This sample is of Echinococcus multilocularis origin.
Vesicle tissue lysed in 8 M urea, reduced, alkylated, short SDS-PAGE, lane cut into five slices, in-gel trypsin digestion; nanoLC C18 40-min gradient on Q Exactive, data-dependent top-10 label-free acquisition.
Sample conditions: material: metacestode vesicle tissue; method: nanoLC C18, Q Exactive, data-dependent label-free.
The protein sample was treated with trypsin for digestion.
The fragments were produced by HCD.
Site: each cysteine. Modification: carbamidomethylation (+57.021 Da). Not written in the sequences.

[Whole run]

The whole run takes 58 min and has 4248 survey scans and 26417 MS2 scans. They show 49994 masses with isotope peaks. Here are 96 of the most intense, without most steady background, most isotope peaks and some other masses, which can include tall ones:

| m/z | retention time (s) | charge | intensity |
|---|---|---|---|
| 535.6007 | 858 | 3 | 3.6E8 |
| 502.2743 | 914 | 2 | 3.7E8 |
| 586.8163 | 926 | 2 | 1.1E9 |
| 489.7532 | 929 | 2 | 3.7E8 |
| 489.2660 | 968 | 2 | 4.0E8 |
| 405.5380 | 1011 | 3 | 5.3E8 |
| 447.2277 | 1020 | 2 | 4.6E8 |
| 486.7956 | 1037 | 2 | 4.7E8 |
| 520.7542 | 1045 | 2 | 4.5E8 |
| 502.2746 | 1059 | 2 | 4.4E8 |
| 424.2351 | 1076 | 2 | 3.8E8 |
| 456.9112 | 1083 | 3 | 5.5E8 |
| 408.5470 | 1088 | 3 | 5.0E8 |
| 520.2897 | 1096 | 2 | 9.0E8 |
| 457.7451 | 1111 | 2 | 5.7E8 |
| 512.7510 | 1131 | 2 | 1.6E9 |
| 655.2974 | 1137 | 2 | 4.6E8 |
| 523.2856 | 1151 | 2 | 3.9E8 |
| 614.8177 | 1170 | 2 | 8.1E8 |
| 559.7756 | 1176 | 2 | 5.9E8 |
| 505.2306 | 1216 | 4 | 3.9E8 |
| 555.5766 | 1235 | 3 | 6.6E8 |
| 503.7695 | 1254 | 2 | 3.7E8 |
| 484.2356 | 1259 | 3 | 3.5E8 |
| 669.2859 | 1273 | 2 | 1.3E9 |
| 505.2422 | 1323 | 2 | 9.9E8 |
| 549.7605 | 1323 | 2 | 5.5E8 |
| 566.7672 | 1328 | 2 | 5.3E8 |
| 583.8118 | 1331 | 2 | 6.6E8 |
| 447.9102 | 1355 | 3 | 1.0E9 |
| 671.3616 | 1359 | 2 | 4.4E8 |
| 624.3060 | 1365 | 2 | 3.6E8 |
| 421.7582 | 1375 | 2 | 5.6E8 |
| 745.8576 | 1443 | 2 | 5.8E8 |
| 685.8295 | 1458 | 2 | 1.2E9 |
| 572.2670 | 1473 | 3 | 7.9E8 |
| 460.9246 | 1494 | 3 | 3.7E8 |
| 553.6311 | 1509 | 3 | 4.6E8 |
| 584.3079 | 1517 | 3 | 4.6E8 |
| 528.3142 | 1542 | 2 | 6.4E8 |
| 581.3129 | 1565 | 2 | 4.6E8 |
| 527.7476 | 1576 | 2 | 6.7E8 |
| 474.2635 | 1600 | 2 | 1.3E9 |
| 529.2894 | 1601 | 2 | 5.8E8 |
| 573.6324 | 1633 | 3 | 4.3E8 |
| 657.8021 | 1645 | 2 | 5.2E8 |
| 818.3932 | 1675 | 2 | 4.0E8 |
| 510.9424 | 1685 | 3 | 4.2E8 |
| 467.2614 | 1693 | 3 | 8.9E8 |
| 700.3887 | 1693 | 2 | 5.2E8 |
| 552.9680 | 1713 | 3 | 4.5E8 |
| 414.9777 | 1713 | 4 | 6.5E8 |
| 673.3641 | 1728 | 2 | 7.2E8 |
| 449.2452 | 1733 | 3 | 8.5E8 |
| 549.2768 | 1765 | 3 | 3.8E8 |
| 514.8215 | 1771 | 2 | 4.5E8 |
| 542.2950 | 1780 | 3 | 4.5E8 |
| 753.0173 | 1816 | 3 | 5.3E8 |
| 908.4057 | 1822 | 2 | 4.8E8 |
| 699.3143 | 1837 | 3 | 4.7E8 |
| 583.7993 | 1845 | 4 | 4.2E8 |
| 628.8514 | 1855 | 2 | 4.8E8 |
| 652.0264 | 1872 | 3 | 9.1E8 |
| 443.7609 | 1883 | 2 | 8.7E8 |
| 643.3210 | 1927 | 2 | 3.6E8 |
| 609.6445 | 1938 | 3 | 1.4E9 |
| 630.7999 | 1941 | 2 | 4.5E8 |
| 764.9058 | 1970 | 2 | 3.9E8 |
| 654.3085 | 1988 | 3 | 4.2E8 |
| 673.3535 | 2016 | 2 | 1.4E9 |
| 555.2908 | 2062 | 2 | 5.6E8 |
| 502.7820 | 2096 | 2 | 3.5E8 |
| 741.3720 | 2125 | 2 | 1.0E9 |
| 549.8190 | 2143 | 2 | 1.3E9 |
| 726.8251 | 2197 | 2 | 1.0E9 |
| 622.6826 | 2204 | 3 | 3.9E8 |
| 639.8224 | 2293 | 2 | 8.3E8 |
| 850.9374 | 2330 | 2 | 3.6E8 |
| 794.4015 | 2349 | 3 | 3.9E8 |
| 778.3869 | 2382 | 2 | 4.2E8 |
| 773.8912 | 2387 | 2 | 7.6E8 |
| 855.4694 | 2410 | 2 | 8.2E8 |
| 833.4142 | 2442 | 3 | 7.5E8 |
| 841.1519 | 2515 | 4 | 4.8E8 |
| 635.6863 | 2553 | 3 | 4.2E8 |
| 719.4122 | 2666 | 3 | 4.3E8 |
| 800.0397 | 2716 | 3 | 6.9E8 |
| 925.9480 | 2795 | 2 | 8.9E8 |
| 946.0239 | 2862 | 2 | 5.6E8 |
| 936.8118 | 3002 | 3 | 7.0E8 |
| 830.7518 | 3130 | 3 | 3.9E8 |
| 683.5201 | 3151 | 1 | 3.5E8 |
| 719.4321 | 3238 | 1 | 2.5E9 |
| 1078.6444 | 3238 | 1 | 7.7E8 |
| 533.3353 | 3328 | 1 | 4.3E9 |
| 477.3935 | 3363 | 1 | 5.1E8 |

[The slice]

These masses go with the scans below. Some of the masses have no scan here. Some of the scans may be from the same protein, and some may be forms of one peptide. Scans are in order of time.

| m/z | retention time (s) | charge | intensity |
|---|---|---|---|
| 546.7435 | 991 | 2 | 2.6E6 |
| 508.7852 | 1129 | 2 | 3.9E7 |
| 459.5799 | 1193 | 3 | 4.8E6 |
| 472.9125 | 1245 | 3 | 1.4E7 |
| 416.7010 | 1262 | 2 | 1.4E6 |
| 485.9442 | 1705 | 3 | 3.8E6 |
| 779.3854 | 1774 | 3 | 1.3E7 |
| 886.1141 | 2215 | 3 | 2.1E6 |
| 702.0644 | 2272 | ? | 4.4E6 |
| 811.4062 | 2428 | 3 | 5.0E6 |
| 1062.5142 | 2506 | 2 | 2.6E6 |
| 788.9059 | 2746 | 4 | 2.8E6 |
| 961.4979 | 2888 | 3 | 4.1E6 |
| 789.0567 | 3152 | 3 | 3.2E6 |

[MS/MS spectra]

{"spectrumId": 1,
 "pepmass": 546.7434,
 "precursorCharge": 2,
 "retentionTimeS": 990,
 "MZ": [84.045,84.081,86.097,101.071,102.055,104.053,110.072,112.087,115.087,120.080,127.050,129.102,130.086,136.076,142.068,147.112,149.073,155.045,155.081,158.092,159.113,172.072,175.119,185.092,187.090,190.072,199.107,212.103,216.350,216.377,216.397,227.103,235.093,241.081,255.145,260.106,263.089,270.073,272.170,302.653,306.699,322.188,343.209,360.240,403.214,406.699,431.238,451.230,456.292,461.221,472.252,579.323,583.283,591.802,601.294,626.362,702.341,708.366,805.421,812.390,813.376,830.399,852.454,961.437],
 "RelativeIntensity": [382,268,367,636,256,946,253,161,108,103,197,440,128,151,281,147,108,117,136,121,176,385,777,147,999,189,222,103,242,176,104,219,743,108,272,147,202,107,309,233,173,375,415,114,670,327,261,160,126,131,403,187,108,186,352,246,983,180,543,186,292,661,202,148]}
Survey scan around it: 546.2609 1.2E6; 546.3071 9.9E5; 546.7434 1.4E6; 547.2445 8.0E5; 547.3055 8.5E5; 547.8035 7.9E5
Sequences that fit: {"MMQTEEAPR": 0.99}
Protein: Calcium-transporting ATPase (A0A068Y5G7)
Fragment assignments: {"702.341": "y6", "104.053": "imm. M", "175.119": "y1", "235.093": "a2", "830.399": "y7", "101.071": "imm. Q", "343.209": "y3", "472.252": "y4", "84.045": "imm. E-H2O", "601.294": "y5", "406.699": "y7-H2O²⁺", "272.170": "y2", "813.376": "y7-NH3", "255.145": "y2-NH3", "102.055": "imm. E", "263.089": "b2", "812.390": "y7-H2O", "112.087": "imm. R-NH3", "961.437": "y8", "158.092": "y1-NH3", "583.283": "y5-H2O"}

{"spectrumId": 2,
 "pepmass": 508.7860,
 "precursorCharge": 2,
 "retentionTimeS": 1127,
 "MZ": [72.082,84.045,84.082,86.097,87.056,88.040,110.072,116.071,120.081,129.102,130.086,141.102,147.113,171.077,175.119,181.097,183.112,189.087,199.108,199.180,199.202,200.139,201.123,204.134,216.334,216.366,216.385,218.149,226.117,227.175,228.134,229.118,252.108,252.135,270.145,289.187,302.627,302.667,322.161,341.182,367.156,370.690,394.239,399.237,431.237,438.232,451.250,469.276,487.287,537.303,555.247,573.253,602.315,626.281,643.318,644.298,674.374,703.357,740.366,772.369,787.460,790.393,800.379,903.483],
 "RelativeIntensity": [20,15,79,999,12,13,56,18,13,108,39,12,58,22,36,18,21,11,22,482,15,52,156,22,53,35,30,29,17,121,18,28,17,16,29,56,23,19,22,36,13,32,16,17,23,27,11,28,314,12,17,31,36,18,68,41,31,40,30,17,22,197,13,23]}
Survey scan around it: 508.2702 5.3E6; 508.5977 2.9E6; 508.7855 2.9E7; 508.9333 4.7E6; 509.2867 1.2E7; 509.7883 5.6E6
Sequences that fit: {"LLSTDPTAAK": 0.99}
Protein: AP complex subunit beta (EmuJ_000240100, A0A087W1W6)
Fragment assignments: {"86.097": "imm. L/I", "199.180": "a2", "487.287": "y5", "790.393": "y8", "201.123": "y2-NH3", "227.175": "b2", "129.102": "y1-H2O", "84.082": "imm. K-NH3", "147.113": "y1", "289.187": "y3", "200.139": "y2-H2O", "703.357": "y7", "130.086": "y1-NH3", "602.315": "y6", "341.182": "int. PTAA", "270.145": "int. PTA", "218.149": "y2", "469.276": "y5-H2O", "903.483": "y9", "171.077": "int. ST-H2O", "199.108": "int. PT", "181.097": "int. PT-H2O", "252.135": "int. PTA-H2O", "88.040": "imm. D", "189.087": "int. ST"}

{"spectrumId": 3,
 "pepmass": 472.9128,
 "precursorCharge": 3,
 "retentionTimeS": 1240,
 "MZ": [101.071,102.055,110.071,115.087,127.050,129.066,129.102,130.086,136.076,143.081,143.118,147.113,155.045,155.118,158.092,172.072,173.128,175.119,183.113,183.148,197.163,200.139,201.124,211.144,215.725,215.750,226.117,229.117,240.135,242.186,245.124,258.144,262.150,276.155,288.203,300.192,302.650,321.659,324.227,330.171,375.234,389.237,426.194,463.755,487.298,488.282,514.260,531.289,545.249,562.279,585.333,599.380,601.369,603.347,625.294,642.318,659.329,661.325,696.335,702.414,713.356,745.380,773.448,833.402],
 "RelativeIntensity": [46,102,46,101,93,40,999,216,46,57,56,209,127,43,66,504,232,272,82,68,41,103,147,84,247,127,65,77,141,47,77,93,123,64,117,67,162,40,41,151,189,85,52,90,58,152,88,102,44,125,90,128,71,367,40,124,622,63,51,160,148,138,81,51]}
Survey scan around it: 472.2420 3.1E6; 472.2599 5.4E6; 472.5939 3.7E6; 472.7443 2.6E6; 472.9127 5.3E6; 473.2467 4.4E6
Sequences that fit: {"KLMPPKCNCLR": 0.60}
Protein: Calcium-transporting ATPase (A0A068Y5G7), if the peptide is right
Fragment assignments: {"175.119": "y1", "562.279": "y4", "288.203": "y2", "158.092": "y1-NH3", "242.186": "b2", "545.249": "y4-NH3"}

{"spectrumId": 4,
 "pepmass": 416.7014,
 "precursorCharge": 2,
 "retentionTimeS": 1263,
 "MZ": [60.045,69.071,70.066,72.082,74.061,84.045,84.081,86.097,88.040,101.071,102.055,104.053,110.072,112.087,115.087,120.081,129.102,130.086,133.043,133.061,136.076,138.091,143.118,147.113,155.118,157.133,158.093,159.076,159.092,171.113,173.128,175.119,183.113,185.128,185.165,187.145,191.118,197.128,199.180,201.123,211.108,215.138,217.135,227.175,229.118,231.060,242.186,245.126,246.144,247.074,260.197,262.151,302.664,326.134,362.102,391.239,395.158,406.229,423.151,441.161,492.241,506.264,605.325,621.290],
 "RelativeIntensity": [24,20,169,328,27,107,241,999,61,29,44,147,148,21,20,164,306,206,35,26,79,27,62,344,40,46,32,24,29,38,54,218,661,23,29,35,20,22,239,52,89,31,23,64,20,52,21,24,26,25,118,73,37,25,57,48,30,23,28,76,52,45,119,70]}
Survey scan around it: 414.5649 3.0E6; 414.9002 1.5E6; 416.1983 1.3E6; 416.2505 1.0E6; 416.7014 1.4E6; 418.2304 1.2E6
Sequences that fit: no confident match

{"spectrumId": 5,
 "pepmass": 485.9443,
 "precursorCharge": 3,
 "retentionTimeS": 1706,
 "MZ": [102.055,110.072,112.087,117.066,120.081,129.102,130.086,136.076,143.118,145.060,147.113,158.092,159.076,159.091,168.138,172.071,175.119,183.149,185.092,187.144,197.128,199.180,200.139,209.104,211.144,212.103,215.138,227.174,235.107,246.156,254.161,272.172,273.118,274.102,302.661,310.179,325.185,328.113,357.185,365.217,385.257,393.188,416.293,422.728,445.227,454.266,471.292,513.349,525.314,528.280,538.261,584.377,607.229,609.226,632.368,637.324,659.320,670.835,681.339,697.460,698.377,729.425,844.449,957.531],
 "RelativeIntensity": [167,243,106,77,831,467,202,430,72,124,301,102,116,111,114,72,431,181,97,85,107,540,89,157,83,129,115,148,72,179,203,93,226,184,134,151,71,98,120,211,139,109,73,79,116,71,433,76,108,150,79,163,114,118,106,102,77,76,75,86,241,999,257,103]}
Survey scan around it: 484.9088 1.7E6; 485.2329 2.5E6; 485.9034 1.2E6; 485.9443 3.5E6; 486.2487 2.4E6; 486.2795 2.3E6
Sequences that fit: {"LLTGNLDPSELKR": 0.99}
Protein: Valine--tRNA ligase, mitochondrial (EmuJ_000527000, A0A068Y0I6)
Fragment assignments: {"729.425": "y6", "199.180": "a2", "175.119": "y1", "844.449": "y7", "273.118": "int. TGN", "365.217": "y6²⁺", "102.055": "imm. E", "227.174": "b2", "632.368": "y5", "112.087": "imm. R-NH3", "957.531": "y8", "158.092": "y1-NH3", "200.139": "y3-NH3²⁺", "422.728": "y7²⁺", "416.293": "y3"}

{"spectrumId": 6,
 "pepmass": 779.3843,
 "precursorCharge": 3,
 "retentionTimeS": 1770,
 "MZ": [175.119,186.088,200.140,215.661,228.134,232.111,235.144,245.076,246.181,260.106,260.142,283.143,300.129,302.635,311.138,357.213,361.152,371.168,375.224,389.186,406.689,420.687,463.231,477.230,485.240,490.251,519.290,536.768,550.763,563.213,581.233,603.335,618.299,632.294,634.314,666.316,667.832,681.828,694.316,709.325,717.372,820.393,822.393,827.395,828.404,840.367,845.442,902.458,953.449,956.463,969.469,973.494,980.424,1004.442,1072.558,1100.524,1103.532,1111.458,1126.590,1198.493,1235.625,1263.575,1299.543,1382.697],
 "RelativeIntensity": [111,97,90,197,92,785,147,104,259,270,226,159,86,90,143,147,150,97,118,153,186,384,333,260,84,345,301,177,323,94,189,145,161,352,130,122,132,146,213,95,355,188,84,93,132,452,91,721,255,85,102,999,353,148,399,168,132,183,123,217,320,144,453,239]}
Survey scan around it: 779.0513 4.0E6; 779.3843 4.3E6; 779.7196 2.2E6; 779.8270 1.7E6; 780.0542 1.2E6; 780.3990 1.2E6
Sequences that fit: unidentified

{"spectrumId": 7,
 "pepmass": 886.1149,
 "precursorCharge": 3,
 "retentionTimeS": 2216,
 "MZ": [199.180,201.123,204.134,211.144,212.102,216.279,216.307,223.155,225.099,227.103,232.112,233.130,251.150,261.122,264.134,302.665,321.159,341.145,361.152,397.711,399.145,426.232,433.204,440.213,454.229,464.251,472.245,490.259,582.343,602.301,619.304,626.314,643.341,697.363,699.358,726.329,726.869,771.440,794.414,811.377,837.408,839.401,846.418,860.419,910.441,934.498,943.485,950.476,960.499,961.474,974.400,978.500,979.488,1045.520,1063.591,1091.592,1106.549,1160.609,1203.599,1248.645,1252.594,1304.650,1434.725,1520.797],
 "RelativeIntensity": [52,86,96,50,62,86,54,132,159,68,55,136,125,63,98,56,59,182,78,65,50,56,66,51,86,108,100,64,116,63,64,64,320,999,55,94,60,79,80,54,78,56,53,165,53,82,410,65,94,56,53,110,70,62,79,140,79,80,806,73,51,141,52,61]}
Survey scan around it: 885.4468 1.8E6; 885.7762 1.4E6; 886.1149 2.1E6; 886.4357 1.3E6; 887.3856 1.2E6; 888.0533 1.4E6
Sequences that fit: {"RNPTIDPPSICVTPYPNLEEVSR as its M+2 isotope": 0.99}
Protein: Valine--tRNA ligase, mitochondrial (EmuJ_000527000, A0A068Y0I6)
Fragment assignments: {"697.363": "b6", "1203.599": "y10", "943.485": "y8", "1304.650": "y11", "1091.592": "b10", "233.130": "int. PY-CO", "582.343": "b5", "978.500": "b9", "472.245": "y8²⁺", "960.499": "b9-H2O", "201.123": "int. SI", "454.229": "int. PNLE", "794.414": "b7", "1063.591": "a10", "1106.549": "y9", "361.152": "int. SIC", "979.488": "y17²⁺", "397.711": "b7²⁺", "490.259": "y4", "626.314": "b11²⁺", "619.304": "y5", "602.301": "y10²⁺", "261.122": "int. PY", "212.102": "int. NP", "961.474": "b9-NH3", "426.232": "int. NPTI"}

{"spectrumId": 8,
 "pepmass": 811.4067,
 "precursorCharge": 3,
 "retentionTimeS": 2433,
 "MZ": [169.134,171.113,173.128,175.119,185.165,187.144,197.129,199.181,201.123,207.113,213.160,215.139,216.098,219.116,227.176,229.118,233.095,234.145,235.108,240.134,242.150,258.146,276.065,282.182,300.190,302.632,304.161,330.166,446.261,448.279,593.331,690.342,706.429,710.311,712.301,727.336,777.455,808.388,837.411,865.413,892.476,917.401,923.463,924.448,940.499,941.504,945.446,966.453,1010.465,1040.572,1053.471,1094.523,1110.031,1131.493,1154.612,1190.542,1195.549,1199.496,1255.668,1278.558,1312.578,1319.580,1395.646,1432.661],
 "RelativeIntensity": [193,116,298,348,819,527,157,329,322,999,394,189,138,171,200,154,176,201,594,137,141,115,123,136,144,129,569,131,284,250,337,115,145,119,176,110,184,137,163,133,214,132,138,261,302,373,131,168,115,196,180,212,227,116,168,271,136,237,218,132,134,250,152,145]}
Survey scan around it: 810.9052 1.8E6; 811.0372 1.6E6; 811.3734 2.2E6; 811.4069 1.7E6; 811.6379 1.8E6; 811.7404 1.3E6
Sequences that fit: no confident match

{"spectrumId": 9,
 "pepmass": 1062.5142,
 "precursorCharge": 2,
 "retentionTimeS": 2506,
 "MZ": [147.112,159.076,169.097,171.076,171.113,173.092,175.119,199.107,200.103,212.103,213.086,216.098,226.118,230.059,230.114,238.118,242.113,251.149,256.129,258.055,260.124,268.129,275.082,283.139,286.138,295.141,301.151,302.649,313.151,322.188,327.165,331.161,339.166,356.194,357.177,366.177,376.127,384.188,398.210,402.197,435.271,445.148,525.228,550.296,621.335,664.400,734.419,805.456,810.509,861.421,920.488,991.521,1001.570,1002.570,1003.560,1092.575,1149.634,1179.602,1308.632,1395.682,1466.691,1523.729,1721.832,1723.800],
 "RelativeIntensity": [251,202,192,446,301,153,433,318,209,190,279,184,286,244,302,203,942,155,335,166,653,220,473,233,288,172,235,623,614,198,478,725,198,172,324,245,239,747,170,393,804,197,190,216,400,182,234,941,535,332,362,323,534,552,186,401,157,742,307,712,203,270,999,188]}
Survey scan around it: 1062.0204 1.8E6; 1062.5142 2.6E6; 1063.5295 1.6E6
Sequences that fit: {"TSAAAPTGASESTADALADIFR as its M+1 isotope": 0.99}
Protein: AP complex subunit beta (EmuJ_000240100, A0A087W1W6)
Fragment assignments: {"1721.832": "y17", "242.113": "b3-H2O", "805.456": "y7", "435.271": "y3", "384.188": "b5-H2O", "1179.602": "y11", "331.161": "b4", "1395.682": "y13", "260.124": "b3", "313.151": "b4-H2O", "327.165": "int. APTG", "171.076": "b2-H2O", "175.119": "y1", "1092.575": "y10", "621.335": "y5", "402.197": "b5", "920.488": "y8", "256.129": "int. PTG", "861.421": "y17²⁺", "991.521": "y9", "199.107": "int. PT", "1308.632": "y12", "230.114": "int. SAA", "171.113": "int. PT-CO", "1523.729": "y15", "301.151": "int. SAAA", "734.419": "y6", "550.296": "y4", "238.118": "int. PTG-H2O", "159.076": "int. SA", "322.188": "y2", "169.097": "int. AP", "212.103": "int. SAA-H2O", "216.098": "int. GAS", "173.092": "int. TA"}

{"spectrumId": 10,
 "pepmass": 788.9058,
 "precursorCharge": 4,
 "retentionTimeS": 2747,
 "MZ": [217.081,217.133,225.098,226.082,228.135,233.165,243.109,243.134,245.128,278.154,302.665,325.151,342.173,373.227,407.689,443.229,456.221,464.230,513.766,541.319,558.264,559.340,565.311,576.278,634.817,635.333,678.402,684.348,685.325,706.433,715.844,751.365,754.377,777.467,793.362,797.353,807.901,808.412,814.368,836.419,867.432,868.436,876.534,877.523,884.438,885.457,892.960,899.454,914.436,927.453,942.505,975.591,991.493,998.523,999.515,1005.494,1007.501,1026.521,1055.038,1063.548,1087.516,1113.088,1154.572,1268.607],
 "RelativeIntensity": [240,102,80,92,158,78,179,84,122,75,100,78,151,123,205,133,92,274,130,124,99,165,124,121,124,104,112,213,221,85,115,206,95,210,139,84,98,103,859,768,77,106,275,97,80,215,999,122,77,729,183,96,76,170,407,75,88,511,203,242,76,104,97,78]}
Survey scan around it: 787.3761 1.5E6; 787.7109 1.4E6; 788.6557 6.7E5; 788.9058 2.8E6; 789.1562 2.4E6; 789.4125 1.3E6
Sequences that fit: {"RPSDTQELVQNVLGLATLESDNPDLRDR as its M+1 isotope": 0.99}
Protein: AP complex subunit beta (EmuJ_000240100, A0A087W1W6)
Fragment assignments: {"892.960": "y16²⁺", "814.368": "b7", "836.419": "y15²⁺", "927.453": "b8", "1026.521": "b9", "999.515": "y18²⁺", "464.230": "b8²⁺", "1063.548": "y19²⁺", "217.081": "int. DT", "685.325": "b6", "885.457": "y7", "684.348": "b12²⁺", "751.365": "y13²⁺", "407.689": "b7²⁺", "1055.038": "y19-NH3²⁺", "942.505": "y17²⁺", "243.109": "int. QN", "998.523": "a9", "559.340": "y4", "228.135": "int. VQ", "443.229": "y7²⁺", "513.766": "b9²⁺", "634.817": "b11²⁺", "541.319": "y4-H2O", "899.454": "y24³⁺", "715.844": "y12²⁺", "868.436": "y7-NH3", "1113.088": "y20²⁺", "807.901": "y14²⁺", "1154.572": "b10", "754.377": "y6-NH3", "456.221": "b4", "797.353": "b7-NH3", "243.134": "int. EL", "884.438": "y16-NH3²⁺", "1268.607": "b11", "867.432": "y7-H2O", "1087.516": "y9"}

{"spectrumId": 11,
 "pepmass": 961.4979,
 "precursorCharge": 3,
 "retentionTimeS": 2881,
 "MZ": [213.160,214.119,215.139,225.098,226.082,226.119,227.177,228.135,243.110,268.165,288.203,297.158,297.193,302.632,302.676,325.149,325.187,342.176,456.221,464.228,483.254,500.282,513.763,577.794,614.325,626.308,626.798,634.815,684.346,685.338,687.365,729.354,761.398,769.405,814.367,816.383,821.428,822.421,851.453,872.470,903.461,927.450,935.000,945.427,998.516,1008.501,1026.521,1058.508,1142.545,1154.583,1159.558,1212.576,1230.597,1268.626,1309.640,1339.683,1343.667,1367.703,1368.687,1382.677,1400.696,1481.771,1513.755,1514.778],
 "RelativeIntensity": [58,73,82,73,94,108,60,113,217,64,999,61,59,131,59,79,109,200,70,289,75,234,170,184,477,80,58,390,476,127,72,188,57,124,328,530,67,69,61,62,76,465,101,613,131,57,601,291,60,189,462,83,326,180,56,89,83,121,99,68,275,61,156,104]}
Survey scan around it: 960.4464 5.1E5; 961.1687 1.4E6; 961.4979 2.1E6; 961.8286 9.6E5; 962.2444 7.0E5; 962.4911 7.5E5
Sequences that fit: {"RPSDTQELVQNVLGLATLESDNPDLR as its M+2 isotope": 0.99}
Protein: AP complex subunit beta (EmuJ_000240100, A0A087W1W6)
Fragment assignments: {"288.203": "y2", "945.427": "y8", "1026.521": "b9", "816.383": "y7", "614.325": "y5", "684.346": "b12²⁺", "927.450": "b8", "1159.558": "y10", "634.815": "b11²⁺", "814.367": "b7", "1230.597": "y11", "1058.508": "y9", "464.228": "b8²⁺", "1400.696": "y13", "500.282": "y4", "243.110": "int. QN", "342.176": "int. VQN", "1154.583": "b10", "729.354": "y6", "577.794": "b10²⁺", "1268.626": "b11", "513.763": "b9²⁺", "685.338": "b6", "769.405": "b14²⁺", "1367.703": "b12", "228.135": "int. VQ", "1212.576": "y11-H2O", "1343.667": "y12", "215.139": "int. TL", "626.308": "b11-NH3²⁺", "903.461": "b17-NH3²⁺", "483.254": "y4-NH3", "214.119": "int. NV", "456.221": "b4", "1382.677": "y13-H2O", "1142.545": "y10-NH3", "213.160": "int. LV", "1008.501": "b9-H2O"}

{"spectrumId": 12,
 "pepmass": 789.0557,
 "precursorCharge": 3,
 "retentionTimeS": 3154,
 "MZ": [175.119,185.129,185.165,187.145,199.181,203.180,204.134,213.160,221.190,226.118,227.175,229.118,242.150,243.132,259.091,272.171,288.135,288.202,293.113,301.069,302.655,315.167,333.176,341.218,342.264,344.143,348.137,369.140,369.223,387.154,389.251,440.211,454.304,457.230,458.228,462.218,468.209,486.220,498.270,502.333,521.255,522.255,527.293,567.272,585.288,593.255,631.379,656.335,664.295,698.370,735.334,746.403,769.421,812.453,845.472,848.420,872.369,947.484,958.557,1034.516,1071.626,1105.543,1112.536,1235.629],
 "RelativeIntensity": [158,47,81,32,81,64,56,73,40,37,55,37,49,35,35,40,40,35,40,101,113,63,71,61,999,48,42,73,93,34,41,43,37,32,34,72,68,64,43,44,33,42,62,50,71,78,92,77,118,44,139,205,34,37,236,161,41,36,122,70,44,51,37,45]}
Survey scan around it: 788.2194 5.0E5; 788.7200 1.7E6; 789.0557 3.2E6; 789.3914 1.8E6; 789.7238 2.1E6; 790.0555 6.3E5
Sequences that fit: {"EAADVVLLDDAFASVLAAMEEGK as its M+1 isotope": 0.90}
Protein: Calcium-transporting ATPase (A0A068Y5G7)
Fragment assignments: {"848.420": "y8", "735.334": "y7", "664.295": "y6", "593.255": "y5", "369.140": "b4-H2O", "462.218": "y4", "585.288": "b6", "333.176": "y3", "1034.516": "y10", "468.209": "b5-H2O", "486.220": "b5", "315.167": "y3-H2O", "204.134": "y2", "1105.543": "y11", "567.272": "b6-H2O", "344.143": "int. LDD", "698.370": "b7", "1112.536": "b11", "947.484": "y9", "387.154": "b4", "457.230": "int. LLDD"}

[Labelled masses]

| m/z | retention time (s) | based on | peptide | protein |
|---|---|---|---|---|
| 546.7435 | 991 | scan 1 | MMQTEEAPR | Calcium-transporting ATPase (A0A068Y5G7) |
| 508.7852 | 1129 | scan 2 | LLSTDPTAAK | AP complex subunit beta (A0A087W1W6) |
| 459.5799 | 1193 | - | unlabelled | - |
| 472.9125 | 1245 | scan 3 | KLMPPKCNCLR (uncertain) | Calcium-transporting ATPase (A0A068Y5G7), if the peptide is right |
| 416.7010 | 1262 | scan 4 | unlabelled | - |
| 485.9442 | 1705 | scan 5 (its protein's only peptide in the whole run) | LLTGNLDPSELKR | Valine--tRNA ligase, mitochondrial (A0A068Y0I6) (rests on one peptide) |
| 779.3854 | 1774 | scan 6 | unlabelled | - |
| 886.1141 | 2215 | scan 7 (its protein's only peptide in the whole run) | RNPTIDPPSICVTPYPNLEEVSR as its M+2 isotope | Valine--tRNA ligase, mitochondrial (A0A068Y0I6) (rests on one peptide) |
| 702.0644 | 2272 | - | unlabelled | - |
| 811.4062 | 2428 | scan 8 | unlabelled | - |
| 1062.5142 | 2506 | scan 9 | TSAAAPTGASESTADALADIFR as its M+1 isotope | AP complex subunit beta (A0A087W1W6) |
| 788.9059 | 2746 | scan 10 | RPSDTQELVQNVLGLATLESDNPDLRDR as its M+1 isotope | AP complex subunit beta (A0A087W1W6) |
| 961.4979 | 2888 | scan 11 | RPSDTQELVQNVLGLATLESDNPDLR as its M+2 isotope | AP complex subunit beta (A0A087W1W6) |
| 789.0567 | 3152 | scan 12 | EAADVVLLDDAFASVLAAMEEGK as its M+1 isotope | Calcium-transporting ATPase (A0A068Y5G7) |

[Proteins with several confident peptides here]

- Scans 1 and 12: 2 peptides of Calcium-transporting ATPase (A0A068Y5G7). These scans cover residues 290-298 and 726-748 of its 991 residues. Scan 3 may belong here too.
- Scans 2, 9, 10 and 11: 4 peptides of AP complex subunit beta (EmuJ_000240100, A0A087W1W6). These scans cover residues 511-538, 545-554 and 690-711 of its 976 residues.
- Scans 5 and 7: 2 peptides of Valine--tRNA ligase, mitochondrial (EmuJ_000527000, A0A068Y0I6). These scans cover residues 673-685 and 870-892 of its 1277 residues.